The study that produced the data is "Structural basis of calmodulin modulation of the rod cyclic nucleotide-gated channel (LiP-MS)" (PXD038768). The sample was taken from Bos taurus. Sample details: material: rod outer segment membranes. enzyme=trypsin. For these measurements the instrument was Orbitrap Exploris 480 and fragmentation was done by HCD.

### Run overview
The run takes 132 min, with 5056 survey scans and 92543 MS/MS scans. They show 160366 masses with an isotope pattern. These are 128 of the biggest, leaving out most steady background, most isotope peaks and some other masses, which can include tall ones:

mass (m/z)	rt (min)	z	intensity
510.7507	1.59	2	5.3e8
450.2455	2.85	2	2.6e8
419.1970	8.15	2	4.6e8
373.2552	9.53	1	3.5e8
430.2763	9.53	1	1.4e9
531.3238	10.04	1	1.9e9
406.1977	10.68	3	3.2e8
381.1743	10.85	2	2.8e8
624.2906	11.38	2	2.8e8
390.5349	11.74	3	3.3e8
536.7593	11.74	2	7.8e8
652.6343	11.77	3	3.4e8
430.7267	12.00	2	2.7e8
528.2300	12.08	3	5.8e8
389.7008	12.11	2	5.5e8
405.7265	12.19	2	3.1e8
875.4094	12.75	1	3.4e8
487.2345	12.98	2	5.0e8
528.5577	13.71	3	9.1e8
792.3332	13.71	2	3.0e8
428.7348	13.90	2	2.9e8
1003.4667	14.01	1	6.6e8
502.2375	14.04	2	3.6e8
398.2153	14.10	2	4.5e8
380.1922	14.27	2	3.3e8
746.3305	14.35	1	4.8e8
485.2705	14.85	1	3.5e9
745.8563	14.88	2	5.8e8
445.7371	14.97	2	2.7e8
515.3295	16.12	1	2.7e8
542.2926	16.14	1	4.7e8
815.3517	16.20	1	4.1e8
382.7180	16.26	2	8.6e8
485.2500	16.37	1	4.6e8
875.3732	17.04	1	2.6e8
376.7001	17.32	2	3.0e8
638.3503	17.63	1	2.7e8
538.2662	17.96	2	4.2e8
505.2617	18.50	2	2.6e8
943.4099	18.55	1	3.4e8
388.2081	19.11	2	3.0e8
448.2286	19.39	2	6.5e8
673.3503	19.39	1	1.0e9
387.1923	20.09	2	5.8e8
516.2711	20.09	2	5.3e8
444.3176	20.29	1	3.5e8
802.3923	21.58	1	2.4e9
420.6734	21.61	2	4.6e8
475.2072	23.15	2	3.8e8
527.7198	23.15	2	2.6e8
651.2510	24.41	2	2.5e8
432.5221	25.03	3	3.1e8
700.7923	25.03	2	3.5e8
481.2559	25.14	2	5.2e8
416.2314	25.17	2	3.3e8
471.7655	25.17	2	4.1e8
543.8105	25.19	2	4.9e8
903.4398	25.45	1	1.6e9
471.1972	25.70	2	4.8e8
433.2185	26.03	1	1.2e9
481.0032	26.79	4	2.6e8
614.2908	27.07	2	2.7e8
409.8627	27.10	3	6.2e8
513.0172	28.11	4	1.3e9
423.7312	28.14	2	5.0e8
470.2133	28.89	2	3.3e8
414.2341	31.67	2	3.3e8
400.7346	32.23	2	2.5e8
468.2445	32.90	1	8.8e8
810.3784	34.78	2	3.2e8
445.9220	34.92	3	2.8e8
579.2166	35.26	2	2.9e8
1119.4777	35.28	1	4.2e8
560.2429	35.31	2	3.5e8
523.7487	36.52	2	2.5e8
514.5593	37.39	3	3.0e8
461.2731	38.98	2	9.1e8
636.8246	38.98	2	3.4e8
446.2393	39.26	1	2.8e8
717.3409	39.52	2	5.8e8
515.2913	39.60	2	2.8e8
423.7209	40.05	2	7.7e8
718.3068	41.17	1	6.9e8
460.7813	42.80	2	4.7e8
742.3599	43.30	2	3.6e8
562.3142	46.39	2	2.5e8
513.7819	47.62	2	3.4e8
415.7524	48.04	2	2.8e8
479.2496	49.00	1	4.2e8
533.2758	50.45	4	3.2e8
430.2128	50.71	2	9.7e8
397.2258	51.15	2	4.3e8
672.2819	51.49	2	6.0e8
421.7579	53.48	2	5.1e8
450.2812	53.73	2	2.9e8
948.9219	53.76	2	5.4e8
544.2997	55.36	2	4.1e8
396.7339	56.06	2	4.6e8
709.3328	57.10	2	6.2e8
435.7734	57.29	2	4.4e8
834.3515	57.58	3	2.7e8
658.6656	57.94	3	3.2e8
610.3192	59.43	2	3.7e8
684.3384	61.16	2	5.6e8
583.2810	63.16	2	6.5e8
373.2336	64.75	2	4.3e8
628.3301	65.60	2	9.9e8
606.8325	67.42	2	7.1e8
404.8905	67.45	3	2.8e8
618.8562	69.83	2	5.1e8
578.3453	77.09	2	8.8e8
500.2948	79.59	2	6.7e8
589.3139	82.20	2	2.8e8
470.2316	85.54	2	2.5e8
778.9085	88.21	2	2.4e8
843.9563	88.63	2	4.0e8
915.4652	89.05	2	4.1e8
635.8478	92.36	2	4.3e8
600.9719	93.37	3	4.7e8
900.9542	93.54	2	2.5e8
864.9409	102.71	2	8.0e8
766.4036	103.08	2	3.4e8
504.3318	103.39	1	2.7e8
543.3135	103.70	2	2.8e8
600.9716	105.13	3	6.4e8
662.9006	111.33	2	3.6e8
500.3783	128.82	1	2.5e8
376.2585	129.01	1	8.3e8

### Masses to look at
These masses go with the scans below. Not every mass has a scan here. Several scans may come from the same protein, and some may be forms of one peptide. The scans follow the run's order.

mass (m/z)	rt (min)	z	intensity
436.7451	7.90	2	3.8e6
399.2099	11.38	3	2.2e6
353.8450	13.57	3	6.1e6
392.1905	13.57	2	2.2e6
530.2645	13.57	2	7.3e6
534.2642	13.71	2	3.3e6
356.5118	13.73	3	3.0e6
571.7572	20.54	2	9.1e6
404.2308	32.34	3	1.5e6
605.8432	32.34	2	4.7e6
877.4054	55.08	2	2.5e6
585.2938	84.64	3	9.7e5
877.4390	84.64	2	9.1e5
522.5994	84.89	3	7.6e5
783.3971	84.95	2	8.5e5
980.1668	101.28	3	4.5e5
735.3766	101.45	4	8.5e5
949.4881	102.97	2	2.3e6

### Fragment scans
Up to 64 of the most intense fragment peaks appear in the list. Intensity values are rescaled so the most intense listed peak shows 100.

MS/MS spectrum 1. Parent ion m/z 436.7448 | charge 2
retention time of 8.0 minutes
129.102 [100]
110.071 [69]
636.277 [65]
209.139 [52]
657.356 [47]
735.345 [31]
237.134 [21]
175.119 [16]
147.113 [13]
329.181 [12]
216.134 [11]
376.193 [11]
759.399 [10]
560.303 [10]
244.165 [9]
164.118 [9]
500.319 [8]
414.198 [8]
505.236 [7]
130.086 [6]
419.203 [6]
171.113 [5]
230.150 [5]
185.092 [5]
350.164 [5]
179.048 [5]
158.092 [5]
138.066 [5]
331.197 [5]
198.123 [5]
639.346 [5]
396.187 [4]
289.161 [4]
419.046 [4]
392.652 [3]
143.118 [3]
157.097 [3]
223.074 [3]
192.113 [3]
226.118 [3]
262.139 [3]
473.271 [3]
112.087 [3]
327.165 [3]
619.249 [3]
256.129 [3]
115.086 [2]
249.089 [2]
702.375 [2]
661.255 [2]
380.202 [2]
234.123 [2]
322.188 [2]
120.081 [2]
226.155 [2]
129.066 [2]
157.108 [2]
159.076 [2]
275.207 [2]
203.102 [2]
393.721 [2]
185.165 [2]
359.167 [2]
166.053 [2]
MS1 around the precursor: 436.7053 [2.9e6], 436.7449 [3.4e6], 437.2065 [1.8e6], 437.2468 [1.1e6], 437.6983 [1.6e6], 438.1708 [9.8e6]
Possible sequences:
#1 SKPSAASPK (confidence 99%)
Protein: Microtubule associated protein 1B (MAP1B, A0A3Q1MTY6)
Annotated peaks: 147.11 is y1 | 244.17 is y2 | 331.20 is y3 | 473.27 is y5 | 560.30 is y6 | 657.36 is y7 | 329.18 is y7 2+ | 216.13 is b2 | 129.10 is y1-H2O | 130.09 is y1-NH3 | 226.16 is y2-H2O | 639.35 is y7-H2O | 198.12 is b2-H2O

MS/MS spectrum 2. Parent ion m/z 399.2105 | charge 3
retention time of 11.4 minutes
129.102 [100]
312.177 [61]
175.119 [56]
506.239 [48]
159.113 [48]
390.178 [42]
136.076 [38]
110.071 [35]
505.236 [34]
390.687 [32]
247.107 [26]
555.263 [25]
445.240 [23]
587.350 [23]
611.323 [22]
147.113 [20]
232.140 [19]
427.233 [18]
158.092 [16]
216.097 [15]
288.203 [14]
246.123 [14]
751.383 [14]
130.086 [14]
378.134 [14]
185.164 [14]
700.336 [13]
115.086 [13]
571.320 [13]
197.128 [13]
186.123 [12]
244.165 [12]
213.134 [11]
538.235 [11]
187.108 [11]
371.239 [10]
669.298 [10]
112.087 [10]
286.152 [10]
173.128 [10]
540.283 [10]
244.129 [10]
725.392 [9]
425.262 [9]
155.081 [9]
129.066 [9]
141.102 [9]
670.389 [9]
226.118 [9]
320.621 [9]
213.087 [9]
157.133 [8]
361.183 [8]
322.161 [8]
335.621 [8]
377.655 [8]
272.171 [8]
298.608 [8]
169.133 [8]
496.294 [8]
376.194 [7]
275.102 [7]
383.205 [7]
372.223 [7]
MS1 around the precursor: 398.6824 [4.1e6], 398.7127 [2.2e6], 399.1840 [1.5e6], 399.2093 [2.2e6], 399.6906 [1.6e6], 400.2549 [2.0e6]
Possible sequences:
#1 KSQTPVQDHR (confidence 70%)
Protein: Microtubule associated protein 1B (MAP1B, A0A3Q1MTY6), if the peptide is right
Annotated peaks: 175.12 is y1 | 312.18 is y2 | 555.26 is y4 | 751.38 is y6 | 376.19 is y6 2+ | 445.24 is b4 | 158.09 is y1-NH3 | 538.24 is y4-NH3 | 427.23 is b4-H2O | 110.07 is imm(H) | 112.09 is imm(R-NH3)

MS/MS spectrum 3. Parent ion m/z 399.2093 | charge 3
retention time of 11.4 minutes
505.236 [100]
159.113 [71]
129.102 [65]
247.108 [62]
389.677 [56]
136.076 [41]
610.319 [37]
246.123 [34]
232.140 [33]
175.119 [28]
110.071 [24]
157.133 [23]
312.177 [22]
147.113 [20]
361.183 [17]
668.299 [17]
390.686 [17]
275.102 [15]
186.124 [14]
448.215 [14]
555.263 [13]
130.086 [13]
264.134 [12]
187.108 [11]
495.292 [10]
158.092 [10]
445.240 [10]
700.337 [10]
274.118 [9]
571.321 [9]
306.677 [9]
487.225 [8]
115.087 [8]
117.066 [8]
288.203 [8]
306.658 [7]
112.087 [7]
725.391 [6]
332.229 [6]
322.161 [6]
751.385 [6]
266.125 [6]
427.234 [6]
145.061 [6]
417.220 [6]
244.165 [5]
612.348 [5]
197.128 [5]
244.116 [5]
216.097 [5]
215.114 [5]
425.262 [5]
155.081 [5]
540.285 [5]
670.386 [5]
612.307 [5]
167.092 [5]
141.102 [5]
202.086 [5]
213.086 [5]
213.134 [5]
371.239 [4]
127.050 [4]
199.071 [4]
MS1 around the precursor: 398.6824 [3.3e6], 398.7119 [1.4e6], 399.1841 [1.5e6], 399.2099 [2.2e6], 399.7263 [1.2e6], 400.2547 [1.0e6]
Possible sequences:
#1 KSQTPVQDHR (confidence 50%)
Protein: Microtubule associated protein 1B (MAP1B, A0A3Q1MTY6), if the peptide is right
Annotated peaks: 175.12 is y1 | 312.18 is y2 | 555.26 is y4 | 751.39 is y6 | 445.24 is b4 | 158.09 is y1-NH3 | 427.23 is b4-H2O | 110.07 is imm(H) | 112.09 is imm(R-NH3)

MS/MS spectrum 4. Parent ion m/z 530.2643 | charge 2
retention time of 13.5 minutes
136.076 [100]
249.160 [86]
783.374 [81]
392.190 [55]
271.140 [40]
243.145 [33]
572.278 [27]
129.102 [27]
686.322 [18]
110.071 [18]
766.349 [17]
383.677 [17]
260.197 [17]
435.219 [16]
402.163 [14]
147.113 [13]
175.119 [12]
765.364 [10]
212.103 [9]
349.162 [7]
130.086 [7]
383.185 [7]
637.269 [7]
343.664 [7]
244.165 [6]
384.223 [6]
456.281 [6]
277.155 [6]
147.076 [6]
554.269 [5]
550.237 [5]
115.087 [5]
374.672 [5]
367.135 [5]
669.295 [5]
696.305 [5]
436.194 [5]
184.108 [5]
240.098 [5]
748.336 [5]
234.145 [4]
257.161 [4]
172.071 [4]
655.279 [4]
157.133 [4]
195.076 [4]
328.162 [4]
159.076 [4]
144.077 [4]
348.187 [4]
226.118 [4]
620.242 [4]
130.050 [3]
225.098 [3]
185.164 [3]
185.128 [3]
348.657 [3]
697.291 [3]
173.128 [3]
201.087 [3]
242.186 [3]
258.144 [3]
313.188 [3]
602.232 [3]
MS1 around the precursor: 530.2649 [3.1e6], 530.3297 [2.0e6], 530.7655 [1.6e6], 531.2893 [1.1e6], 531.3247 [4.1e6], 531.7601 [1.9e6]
Possible sequences:
#1 YIPNHSNSK (confidence 99%)
Protein: Microtubule associated protein 1B (MAP1B, A0A3Q1MTY6)
Annotated peaks: 147.11 is y1 | 234.15 is y2 | 348.19 is y3 | 435.22 is y4 | 572.28 is y5 | 686.32 is y6 | 343.66 is y6 2+ | 783.37 is y7 | 392.19 is y7 2+ | 277.16 is b2 | 129.10 is y1-H2O | 130.09 is y1-NH3 | 554.27 is y5-H2O | 669.30 is y6-NH3 | 765.36 is y7-H2O | 766.35 is y7-NH3 | 383.19 is y7-H2O 2+ | 383.68 is y7-NH3 2+ | 249.16 is a2 | 184.11 is PN-CO internal | 212.10 is PN internal | 225.10 is HS internal | 349.16 is PNH internal | 436.19 is PNHS internal | 550.24 is PNHSN internal | 637.27 is PNHSNS internal | 110.07 is imm(H) | 136.08 is imm(Y)

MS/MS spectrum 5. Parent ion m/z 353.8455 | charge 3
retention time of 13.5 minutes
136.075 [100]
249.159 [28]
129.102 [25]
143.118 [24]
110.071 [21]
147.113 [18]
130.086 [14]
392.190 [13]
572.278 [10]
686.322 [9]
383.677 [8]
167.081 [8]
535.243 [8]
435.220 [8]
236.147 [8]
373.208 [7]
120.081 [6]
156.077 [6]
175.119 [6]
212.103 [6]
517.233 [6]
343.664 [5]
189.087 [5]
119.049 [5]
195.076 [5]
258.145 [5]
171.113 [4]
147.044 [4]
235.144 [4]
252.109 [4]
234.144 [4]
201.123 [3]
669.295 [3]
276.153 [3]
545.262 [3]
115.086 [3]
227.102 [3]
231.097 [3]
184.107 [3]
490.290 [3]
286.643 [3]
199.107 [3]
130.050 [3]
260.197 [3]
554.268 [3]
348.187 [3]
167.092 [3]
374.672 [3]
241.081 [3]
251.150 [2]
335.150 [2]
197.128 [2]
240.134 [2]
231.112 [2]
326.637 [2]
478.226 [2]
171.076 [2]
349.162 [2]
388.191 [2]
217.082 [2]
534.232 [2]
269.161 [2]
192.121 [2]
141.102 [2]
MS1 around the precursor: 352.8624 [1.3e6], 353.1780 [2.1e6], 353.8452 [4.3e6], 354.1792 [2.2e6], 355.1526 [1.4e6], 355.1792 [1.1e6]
The same neutral mass as scan 4, in a different charge state and at about the same time. Recurring here: that scan's y1, y2, y3, y4, y5, y6, y6 2+ and y7 2+.
Possible sequences:
#1 YIPNHSNSK (confidence 99%)
Protein: Microtubule associated protein 1B (MAP1B, A0A3Q1MTY6)
Annotated peaks: 147.11 is y1 | 234.14 is y2 | 348.19 is y3 | 435.22 is y4 | 572.28 is y5 | 286.64 is y5 2+ | 686.32 is y6 | 343.66 is y6 2+ | 392.19 is y7 2+ | 129.10 is y1-H2O | 130.09 is y1-NH3 | 554.27 is y5-H2O | 669.30 is y6-NH3 | 335.15 is y6-NH3 2+ | 383.68 is y7-NH3 2+ | 249.16 is a2 | 184.11 is PN-CO internal | 212.10 is PN internal | 252.11 is NH internal | 349.16 is PNH internal | 110.07 is imm(H) | 136.08 is imm(Y)

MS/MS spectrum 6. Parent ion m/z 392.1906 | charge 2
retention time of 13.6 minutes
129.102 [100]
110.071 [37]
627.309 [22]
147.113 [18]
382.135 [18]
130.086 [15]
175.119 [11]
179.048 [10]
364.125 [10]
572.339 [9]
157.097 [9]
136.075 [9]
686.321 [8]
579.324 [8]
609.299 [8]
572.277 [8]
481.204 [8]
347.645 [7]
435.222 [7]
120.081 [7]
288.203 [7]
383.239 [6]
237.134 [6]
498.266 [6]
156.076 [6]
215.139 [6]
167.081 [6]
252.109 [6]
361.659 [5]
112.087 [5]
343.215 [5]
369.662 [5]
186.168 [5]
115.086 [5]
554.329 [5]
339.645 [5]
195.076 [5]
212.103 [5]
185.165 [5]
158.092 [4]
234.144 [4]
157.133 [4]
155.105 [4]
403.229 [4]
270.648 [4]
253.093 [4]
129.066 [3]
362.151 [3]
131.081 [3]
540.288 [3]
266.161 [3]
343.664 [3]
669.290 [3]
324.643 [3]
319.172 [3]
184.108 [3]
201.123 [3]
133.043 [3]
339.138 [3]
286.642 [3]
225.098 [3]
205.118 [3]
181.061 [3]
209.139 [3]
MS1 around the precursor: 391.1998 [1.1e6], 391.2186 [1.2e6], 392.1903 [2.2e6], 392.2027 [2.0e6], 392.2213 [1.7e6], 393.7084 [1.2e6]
Relative to scan 4, the neutral mass is about 276.15 Da lighter. The two peak together, so the shorter may have broken off the longer in the ion source. Recurring here: scan 4's y1, y2, y4, y5, y6 and y6 2+.
Possible sequences:
#1 PNHSNSK (confidence 95%)
Protein: Microtubule associated protein 1B (MAP1B, A0A3Q1MTY6)
Annotated peaks: 147.11 is y1 | 234.14 is y2 | 435.22 is y4 | 572.28 is y5 | 286.64 is y5 2+ | 686.32 is y6 | 343.66 is y6 2+ | 212.10 is b2 | 129.10 is y1-H2O | 130.09 is y1-NH3 | 669.29 is y6-NH3 | 195.08 is b2-NH3 | 184.11 is a2 | 339.14 is NHS internal | 110.07 is imm(H)

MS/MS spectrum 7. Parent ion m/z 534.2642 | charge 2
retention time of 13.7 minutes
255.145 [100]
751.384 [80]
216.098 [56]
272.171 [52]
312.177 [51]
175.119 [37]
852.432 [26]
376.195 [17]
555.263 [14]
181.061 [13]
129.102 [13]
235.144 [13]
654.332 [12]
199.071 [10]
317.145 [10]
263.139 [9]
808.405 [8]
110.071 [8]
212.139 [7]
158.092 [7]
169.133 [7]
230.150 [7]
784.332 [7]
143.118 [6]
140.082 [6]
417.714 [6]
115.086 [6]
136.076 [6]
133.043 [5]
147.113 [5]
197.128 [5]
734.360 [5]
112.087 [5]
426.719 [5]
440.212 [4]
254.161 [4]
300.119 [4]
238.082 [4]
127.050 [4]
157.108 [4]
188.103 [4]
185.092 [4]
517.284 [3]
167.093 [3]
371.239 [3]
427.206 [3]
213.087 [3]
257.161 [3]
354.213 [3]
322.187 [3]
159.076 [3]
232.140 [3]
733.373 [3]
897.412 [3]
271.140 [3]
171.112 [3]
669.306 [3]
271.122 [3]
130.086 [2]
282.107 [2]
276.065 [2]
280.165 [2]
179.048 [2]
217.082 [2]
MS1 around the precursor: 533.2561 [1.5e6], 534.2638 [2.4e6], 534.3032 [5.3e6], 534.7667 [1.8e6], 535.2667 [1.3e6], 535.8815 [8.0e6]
Possible sequences:
#1 SQTPVQDHR (confidence 98%)
Protein: Microtubule associated protein 1B (MAP1B, A0A3Q1MTY6)
Annotated peaks: 175.12 is y1 | 312.18 is y2 | 427.21 is y3 | 555.26 is y4 | 654.33 is y5 | 751.38 is y6 | 376.20 is y6 2+ | 852.43 is y7 | 426.72 is y7 2+ | 216.10 is b2 | 317.15 is b3 | 157.11 is y1-H2O | 158.09 is y1-NH3 | 733.37 is y6-H2O | 734.36 is y6-NH3 | 417.71 is y7-H2O 2+ | 199.07 is b2-NH3 | 300.12 is b3-NH3 | 188.10 is a2 | 169.13 is PV-CO internal | 197.13 is PV internal | 440.21 is PVQD internal | 110.07 is imm(H) | 112.09 is imm(R-NH3)

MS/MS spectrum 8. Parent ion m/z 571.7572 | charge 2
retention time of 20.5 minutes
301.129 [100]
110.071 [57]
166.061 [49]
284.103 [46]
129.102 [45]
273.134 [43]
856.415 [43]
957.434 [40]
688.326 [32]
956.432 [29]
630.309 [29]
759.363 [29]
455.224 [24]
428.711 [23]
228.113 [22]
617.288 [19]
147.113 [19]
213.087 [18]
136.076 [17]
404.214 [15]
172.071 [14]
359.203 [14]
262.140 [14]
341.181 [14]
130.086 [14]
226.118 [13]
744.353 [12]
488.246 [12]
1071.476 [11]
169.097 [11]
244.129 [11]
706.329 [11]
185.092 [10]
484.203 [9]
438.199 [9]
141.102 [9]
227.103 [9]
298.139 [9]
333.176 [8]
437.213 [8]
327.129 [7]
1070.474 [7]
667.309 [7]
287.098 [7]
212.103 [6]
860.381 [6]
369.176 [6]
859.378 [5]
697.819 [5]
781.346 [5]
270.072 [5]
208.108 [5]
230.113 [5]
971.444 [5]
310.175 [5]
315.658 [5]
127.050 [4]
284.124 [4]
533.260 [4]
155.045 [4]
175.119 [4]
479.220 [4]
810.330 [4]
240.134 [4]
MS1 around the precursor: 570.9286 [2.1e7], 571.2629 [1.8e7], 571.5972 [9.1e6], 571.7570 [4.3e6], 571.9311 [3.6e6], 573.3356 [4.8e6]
Possible sequences:
#1 GNDPAAEEPSR (confidence 99%)
Protein: Microtubule associated protein 1B (MAP1B, A0A3Q1MTY6)
Annotated peaks: 175.12 is y1 | 359.20 is y3 | 488.25 is y4 | 617.29 is y5 | 688.33 is y6 | 759.36 is y7 | 856.42 is y8 | 428.71 is y8 2+ | 971.44 is y9 | 172.07 is b2 | 287.10 is b3 | 155.05 is b2-NH3 | 270.07 is b3-NH3 | 240.13 is PAA internal | 284.12 is DPA internal | 327.13 is NDP internal | 369.18 is PAAE internal

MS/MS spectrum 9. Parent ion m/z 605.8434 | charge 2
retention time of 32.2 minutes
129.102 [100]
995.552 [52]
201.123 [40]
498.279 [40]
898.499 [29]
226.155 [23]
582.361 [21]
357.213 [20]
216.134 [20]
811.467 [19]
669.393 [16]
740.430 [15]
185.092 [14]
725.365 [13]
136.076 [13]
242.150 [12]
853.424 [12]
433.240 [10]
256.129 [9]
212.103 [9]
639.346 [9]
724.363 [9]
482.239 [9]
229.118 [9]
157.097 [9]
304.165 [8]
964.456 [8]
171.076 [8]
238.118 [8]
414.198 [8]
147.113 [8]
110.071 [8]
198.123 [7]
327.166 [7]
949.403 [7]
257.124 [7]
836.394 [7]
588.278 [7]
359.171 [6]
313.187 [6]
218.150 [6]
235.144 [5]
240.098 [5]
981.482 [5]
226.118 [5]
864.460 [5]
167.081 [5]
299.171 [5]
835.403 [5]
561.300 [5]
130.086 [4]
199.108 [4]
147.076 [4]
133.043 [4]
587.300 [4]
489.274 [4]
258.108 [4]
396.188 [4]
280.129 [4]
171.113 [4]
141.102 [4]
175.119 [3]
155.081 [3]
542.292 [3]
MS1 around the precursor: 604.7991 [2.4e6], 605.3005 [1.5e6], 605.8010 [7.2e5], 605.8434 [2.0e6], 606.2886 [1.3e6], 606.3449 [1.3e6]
Compared with scan 1, the neutral mass is about 338.20 Da heavier. The peaks in common include scan 1's b2. Shifted by that mass: scan 1's y2 to 582.36 (y6 here), y3 to 669.39 (y7 here), y5 to 811.47 (y9 here), y6 to 898.50 (y10 here), y7 to 995.55 (y11 here).
Possible sequences:
#1 SKPSAASPKPGAL (confidence 99%)
Protein: Microtubule associated protein 1B (MAP1B, A0A3Q1MTY6)
Annotated peaks: 357.21 is y4 | 582.36 is y6 | 669.39 is y7 | 740.43 is y8 | 811.47 is y9 | 898.50 is y10 | 995.55 is y11 | 498.28 is y11 2+ | 216.13 is b2 | 313.19 is b3 | 542.29 is b6 | 242.15 is y3-H2O | 489.27 is y11-H2O 2+ | 198.12 is b2-H2O | 199.11 is b2-NH3 | 226.12 is PGA internal | 238.12 is PSA-H2O internal | 256.13 is PSA internal | 327.17 is PSAA internal | 414.20 is PSAAS internal

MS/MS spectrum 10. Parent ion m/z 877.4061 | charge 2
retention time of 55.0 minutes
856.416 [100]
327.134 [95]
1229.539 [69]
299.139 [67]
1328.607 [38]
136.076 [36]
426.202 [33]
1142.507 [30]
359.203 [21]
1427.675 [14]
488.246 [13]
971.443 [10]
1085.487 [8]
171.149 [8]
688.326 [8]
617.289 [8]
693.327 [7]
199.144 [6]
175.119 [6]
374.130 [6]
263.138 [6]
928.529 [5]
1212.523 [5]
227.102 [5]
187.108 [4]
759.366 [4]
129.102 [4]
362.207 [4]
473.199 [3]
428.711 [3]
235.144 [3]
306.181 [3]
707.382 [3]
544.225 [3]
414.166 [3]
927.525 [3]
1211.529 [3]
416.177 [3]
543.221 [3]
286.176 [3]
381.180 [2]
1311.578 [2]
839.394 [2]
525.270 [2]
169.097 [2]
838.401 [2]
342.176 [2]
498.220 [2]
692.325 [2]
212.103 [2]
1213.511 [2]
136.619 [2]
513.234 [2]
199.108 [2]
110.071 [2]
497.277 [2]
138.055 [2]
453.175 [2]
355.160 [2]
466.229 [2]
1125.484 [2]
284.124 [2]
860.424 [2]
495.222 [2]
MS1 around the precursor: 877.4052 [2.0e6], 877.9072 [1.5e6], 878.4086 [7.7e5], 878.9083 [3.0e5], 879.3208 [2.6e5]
Against scan 8, the neutral mass is about 611.30 Da heavier. Shared peaks include that scan's y3, y4, y5, y6, y7, y8, y8 2+ and y9.
Possible sequences:
#1 YYVVSGNDPAAEEPSR (confidence 99%)
Protein: Microtubule associated protein 1B (MAP1B, A0A3Q1MTY6)
Annotated peaks: 175.12 is y1 | 359.20 is y3 | 488.25 is y4 | 617.29 is y5 | 688.33 is y6 | 759.37 is y7 | 856.42 is y8 | 428.71 is y8 2+ | 971.44 is y9 | 1085.49 is y10 | 1142.51 is y11 | 1229.54 is y12 | 1328.61 is y13 | 1427.68 is y14 | 327.13 is b2 | 426.20 is b3 | 525.27 is b4 | 342.18 is y3-NH3 | 838.40 is y8-H2O | 839.39 is y8-NH3 | 1125.48 is y11-NH3 | 1211.53 is y12-H2O | 1212.52 is y12-NH3 | 1311.58 is y13-NH3 | 299.14 is a2 | 497.28 is a4 | 169.10 is PA internal | 171.15 is VV-CO internal | 187.11 is VS internal | 199.11 is EP-CO internal | 199.14 is VV internal | 227.10 is EP internal | 235.14 is YV-CO internal | 263.14 is YV internal | 284.12 is DPA internal | 286.18 is VVS internal | 355.16 is DPAA internal | 362.21 is YVV internal | 374.13 is SGND internal | 498.22 is PAAEE internal | 136.08 is imm(Y)

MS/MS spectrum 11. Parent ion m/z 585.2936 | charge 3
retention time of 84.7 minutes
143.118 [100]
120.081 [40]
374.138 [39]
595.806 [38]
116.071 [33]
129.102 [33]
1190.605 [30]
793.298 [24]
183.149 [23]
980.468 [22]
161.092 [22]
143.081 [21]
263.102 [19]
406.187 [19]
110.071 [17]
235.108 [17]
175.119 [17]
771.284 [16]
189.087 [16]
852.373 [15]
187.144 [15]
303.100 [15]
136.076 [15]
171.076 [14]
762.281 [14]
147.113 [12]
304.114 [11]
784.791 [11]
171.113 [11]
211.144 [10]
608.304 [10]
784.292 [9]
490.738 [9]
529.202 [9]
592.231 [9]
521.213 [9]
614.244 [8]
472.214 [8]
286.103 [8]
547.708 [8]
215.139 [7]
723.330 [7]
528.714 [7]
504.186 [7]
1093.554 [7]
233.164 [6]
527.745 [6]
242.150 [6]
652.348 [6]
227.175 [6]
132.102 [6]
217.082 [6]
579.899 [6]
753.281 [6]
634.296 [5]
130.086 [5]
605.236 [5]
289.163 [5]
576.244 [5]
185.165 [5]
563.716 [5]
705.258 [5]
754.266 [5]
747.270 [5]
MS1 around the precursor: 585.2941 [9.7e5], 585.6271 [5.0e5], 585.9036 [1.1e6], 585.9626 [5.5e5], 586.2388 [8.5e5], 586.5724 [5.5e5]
Possible sequences:
#1 STDFIPIKEDFGQEK (confidence 99%)
Protein: Microtubule associated protein 1B (MAP1B, A0A3Q1MTY6)
Annotated peaks: 147.11 is y1 | 608.30 is y5 | 723.33 is y6 | 852.37 is y7 | 980.47 is y8 | 490.74 is y8 2+ | 1093.55 is y9 | 1190.61 is y10 | 595.81 is y10 2+ | 652.35 is y11 2+ | 189.09 is b2 | 304.11 is b3 | 129.10 is y1-H2O | 130.09 is y1-NH3 | 171.08 is b2-H2O | 286.10 is b3-H2O | 161.09 is a2 | 120.08 is imm(F)

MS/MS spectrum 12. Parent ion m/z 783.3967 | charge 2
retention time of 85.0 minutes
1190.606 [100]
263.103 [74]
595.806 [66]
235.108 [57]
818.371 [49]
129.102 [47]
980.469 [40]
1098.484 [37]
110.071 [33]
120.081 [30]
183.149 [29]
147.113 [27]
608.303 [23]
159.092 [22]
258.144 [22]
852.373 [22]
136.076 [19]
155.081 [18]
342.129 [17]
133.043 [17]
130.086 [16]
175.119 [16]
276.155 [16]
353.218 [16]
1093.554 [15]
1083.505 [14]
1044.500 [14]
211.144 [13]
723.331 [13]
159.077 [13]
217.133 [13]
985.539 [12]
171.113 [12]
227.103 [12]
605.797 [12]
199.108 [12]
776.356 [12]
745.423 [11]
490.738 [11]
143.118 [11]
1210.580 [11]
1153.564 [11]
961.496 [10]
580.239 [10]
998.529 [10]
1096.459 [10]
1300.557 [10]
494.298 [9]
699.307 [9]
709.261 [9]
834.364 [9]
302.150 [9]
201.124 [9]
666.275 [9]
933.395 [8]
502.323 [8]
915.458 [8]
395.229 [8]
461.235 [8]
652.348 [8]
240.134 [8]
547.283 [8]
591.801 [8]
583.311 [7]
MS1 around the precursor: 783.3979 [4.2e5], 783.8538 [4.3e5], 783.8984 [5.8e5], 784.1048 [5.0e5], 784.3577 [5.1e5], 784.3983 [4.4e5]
Compared with scan 11, the neutral mass is about 188.08 Da lighter. Recurring here: that scan's y6, y7, y8, y8 2+, y9, y10, y10 2+ and y11 2+.
Possible sequences:
#1 DFIPIKEDFGQEK (confidence 99%)
Protein: Microtubule associated protein 1B (MAP1B, A0A3Q1MTY6)
Annotated peaks: 147.11 is y1 | 276.16 is y2 | 461.24 is y4 | 608.30 is y5 | 723.33 is y6 | 852.37 is y7 | 980.47 is y8 | 490.74 is y8 2+ | 1093.55 is y9 | 547.28 is y9 2+ | 1190.61 is y10 | 595.81 is y10 2+ | 652.35 is y11 2+ | 263.10 is b2 | 129.10 is y1-H2O | 130.09 is y1-NH3 | 258.14 is y2-H2O | 834.36 is y7-H2O | 235.11 is a2 | 183.15 is IP-CO internal | 211.14 is IP internal | 583.31 is PIKED internal | 120.08 is imm(F)

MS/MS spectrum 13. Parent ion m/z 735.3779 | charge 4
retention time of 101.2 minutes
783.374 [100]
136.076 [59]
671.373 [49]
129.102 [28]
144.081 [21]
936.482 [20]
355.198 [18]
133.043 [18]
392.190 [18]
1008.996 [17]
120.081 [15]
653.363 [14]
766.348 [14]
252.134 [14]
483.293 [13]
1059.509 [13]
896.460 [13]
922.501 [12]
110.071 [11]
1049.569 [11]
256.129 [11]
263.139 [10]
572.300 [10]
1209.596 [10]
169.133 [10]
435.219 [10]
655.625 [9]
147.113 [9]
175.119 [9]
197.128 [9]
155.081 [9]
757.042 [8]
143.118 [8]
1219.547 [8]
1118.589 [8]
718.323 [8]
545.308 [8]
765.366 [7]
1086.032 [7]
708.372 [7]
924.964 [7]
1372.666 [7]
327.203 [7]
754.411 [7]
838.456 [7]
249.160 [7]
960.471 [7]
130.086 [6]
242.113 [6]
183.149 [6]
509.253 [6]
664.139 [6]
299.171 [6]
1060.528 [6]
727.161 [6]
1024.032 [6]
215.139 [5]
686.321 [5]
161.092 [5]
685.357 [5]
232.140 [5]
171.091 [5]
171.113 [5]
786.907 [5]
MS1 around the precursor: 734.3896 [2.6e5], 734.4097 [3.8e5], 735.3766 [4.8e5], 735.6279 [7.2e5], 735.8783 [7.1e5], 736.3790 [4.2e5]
Against scan 5, this peptide measures about 1878.97 Da heavier. The peaks in common include that scan's y1, y4, y6 and y7 2+.
Possible sequences:
#1 TSKPSAVPPGPPVYLDLC[Carbamidomethyl]YIPNHSNSK (confidence 90%)
Protein: Microtubule associated protein 1B (MAP1B, A0A3Q1MTY6)
Annotated peaks: 147.11 is y1 | 435.22 is y4 | 686.32 is y6 | 783.37 is y7 | 392.19 is y7 2+ | 896.46 is y8 | 1059.51 is y9 | 1219.55 is y10 | 960.47 is y16 2+ | 1009.00 is y17 2+ | 1086.03 is y19 2+ | 572.30 is b6 | 671.37 is b7 | 922.50 is b10 | 129.10 is y1-H2O | 130.09 is y1-NH3 | 765.37 is y7-H2O | 766.35 is y7-NH3 | 299.17 is b3-H2O | 653.36 is b7-H2O | 161.09 is a2 | 143.12 is AV-CO internal | 155.08 is PG internal | 169.13 is VP-CO internal | 171.11 is AV internal | 197.13 is VP internal | 252.13 is PPG internal | 256.13 is PSA internal | 263.14 is VY internal | 355.20 is PSAV internal | 545.31 is PPGPPV internal | 685.36 is PPVYLD internal | 110.07 is imm(H) | 133.04 is imm(C(cam)) | 136.08 is imm(Y)

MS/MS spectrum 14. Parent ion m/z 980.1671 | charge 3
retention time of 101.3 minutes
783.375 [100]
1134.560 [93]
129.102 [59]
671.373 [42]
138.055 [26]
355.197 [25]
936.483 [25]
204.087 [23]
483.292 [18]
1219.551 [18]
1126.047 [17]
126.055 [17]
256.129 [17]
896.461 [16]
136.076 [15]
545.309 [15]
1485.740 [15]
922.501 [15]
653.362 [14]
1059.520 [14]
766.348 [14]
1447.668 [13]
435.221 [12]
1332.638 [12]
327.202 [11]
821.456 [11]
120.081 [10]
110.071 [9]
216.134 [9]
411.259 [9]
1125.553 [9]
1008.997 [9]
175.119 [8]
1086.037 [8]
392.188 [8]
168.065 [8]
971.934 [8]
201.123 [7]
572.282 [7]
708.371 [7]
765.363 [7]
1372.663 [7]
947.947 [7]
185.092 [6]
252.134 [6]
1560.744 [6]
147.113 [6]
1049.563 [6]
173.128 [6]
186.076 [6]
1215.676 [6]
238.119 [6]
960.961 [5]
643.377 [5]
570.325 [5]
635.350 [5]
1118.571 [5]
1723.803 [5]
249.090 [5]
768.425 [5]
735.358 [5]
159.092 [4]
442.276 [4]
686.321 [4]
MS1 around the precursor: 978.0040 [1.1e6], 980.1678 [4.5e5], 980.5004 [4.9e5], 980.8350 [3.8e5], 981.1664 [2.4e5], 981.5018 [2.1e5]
The same neutral mass as scan 13, in a different charge state and at about the same time. Recurring here: scan 13's y6, y7, y7 2+, y8, y9, y10, y17 2+ and y19 2+.
Possible sequences:
#1 TSKPSAVPPGPPVYLDLC[Carbamidomethyl]YIPNHSNSK (confidence 99%)
Protein: Microtubule associated protein 1B (MAP1B, A0A3Q1MTY6)
Annotated peaks: 147.11 is y1 | 435.22 is y4 | 572.28 is y5 | 686.32 is y6 | 783.38 is y7 | 392.19 is y7 2+ | 896.46 is y8 | 1059.52 is y9 | 1219.55 is y10 | 1332.64 is y11 | 1447.67 is y12 | 1560.74 is y13 | 1723.80 is y14 | 1009.00 is y17 2+ | 1086.04 is y19 2+ | 1134.56 is y20 2+ | 159.09 is b3 2+ | 671.37 is b7 | 768.43 is b8 | 922.50 is b10 | 1215.68 is b13 | 129.10 is y1-H2O | 216.13 is y2-H2O | 765.36 is y7-H2O | 766.35 is y7-NH3 | 1125.55 is y20-H2O 2+ | 1126.05 is y20-NH3 2+ | 653.36 is b7-H2O | 1118.57 is b21-NH3 2+ | 643.38 is a7 | 185.09 is PS internal | 238.12 is PSA-H2O internal | 252.13 is PPG internal | 256.13 is PSA internal | 355.20 is PSAV internal | 545.31 is PPGPPV internal | 570.33 is PPVYL internal | 110.07 is imm(H) | 136.08 is imm(Y)

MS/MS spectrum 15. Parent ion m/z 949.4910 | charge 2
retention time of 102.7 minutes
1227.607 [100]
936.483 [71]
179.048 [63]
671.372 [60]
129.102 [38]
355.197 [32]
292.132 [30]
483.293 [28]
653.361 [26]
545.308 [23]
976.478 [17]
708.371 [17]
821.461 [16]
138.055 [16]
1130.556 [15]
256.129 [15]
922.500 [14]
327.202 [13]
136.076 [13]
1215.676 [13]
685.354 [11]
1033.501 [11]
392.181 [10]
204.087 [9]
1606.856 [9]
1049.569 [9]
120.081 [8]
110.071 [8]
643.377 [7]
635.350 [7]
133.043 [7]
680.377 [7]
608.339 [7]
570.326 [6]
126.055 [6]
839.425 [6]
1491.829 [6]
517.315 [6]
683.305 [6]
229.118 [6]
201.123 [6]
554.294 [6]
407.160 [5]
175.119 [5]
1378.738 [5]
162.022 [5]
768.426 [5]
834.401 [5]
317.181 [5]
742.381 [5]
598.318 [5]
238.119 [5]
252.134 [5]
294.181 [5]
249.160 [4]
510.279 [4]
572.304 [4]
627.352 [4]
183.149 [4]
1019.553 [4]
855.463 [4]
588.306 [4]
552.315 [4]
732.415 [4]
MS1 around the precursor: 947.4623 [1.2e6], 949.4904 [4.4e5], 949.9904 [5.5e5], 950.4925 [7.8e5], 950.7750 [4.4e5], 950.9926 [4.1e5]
Relative to scan 14, the neutral mass is about 1040.51 Da lighter. Recurring here: scan 14's b7, b8, b10 and b13. Shifted by that mass: that scan's y11 to 292.13 (y2 here), y12 to 407.16 (y3 here), y14 to 683.31 (y5 here).
Possible sequences:
#1 TSKPSAVPPGPPVYLDLC[Carbamidomethyl] (confidence 99%)
Protein: Microtubule associated protein 1B (MAP1B, A0A3Q1MTY6)
Annotated peaks: 179.05 is y1 | 292.13 is y2 | 407.16 is y3 | 683.31 is y5 | 976.48 is y8 | 1033.50 is y9 | 1130.56 is y10 | 1227.61 is y11 | 317.18 is b3 | 572.30 is b6 | 671.37 is b7 | 768.43 is b8 | 922.50 is b10 | 1019.55 is b11 | 510.28 is b11 2+ | 1215.68 is b13 | 608.34 is b13 2+ | 1378.74 is b14 | 1491.83 is b15 | 1606.86 is b16 | 554.29 is b6-H2O | 653.36 is b7-H2O | 643.38 is a7 | 201.12 is LD-CO internal | 229.12 is LD internal | 238.12 is PSA-H2O internal | 252.13 is PPG internal | 256.13 is PSA internal | 294.18 is VPP internal | 355.20 is PSAV internal | 392.18 is YLD internal | 545.31 is PPGPPV internal | 570.33 is PPVYL internal | 588.31 is PVYLD internal | 685.35 is PPVYLD internal | 133.04 is imm(C(cam)) | 136.08 is imm(Y)

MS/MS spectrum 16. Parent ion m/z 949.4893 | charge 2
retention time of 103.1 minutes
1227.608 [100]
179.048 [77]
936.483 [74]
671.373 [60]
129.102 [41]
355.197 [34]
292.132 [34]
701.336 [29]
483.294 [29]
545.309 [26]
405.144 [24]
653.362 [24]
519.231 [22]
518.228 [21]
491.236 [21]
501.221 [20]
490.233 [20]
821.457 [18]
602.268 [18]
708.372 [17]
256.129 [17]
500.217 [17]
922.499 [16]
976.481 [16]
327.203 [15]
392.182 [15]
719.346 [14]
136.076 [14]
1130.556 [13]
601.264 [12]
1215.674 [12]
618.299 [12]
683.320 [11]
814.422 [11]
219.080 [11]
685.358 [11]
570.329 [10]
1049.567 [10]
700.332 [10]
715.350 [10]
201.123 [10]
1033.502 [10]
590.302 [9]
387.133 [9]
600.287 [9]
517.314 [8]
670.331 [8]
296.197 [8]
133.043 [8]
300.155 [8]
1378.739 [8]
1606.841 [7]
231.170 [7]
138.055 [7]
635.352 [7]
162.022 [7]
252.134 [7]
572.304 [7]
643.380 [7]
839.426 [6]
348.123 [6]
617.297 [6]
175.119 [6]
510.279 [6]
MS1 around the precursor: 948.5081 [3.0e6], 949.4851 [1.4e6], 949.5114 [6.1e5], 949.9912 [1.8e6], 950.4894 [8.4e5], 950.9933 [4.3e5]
The same precursor as scan 15 and at about the same time. Recurring here: scan 15's b14, b16, y1, y2, y8, y9, y10 and y11.
Possible sequences:
#1 TSKPSAVPPGPPVYLDLC[Carbamidomethyl] (confidence 99%)
Protein: Microtubule associated protein 1B (MAP1B, A0A3Q1MTY6)
Annotated peaks: 179.05 is y1 | 292.13 is y2 | 976.48 is y8 | 1033.50 is y9 | 1130.56 is y10 | 1227.61 is y11 | 572.30 is b6 | 671.37 is b7 | 922.50 is b10 | 510.28 is b11 2+ | 1215.67 is b13 | 1378.74 is b14 | 1606.84 is b16 | 300.16 is b3-NH3 | 653.36 is b7-H2O | 643.38 is a7 | 252.13 is PPG internal | 256.13 is PSA internal | 355.20 is PSAV internal | 392.18 is YLD internal | 545.31 is PPGPPV internal | 570.33 is PPVYL internal | 685.36 is PPVYLD internal | 133.04 is imm(C(cam)) | 136.08 is imm(Y)

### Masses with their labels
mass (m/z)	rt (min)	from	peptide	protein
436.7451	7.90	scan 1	SKPSAASPK	MAP1B
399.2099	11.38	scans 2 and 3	KSQTPVQDHR (uncertain)	MAP1B, if the peptide is right
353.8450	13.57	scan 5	YIPNHSNSK	MAP1B
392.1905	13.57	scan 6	PNHSNSK	MAP1B
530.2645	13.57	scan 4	YIPNHSNSK	MAP1B
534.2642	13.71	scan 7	SQTPVQDHR	MAP1B
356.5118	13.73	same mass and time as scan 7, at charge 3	SQTPVQDHR	MAP1B
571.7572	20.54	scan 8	GNDPAAEEPSR	MAP1B
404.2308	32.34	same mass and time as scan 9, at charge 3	SKPSAASPKPGAL	MAP1B
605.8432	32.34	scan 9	SKPSAASPKPGAL	MAP1B
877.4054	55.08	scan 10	YYVVSGNDPAAEEPSR	MAP1B
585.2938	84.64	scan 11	STDFIPIKEDFGQEK	MAP1B
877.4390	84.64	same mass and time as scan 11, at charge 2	STDFIPIKEDFGQEK	MAP1B
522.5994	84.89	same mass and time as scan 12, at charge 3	DFIPIKEDFGQEK	MAP1B
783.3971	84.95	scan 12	DFIPIKEDFGQEK	MAP1B
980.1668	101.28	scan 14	TSKPSAVPPGPPVYLDLC[Carbamidomethyl]YIPNHSNSK	MAP1B
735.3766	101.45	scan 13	TSKPSAVPPGPPVYLDLC[Carbamidomethyl]YIPNHSNSK	MAP1B
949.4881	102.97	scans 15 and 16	TSKPSAVPPGPPVYLDLC[Carbamidomethyl]	MAP1B

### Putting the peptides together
- Scans 1, 4, 5, 6, 7, 8, 9, 10, 11, 12, 13, 14, 15 and 16: 11 peptides of Microtubule associated protein 1B (MAP1B, A0A3Q1MTY6). These scans cover residues 1456-1470, 1626-1634, 2260-2272, 2339-2365 and 2379-2394 of its 2463 residues. Scans 2 and 3 may belong here too.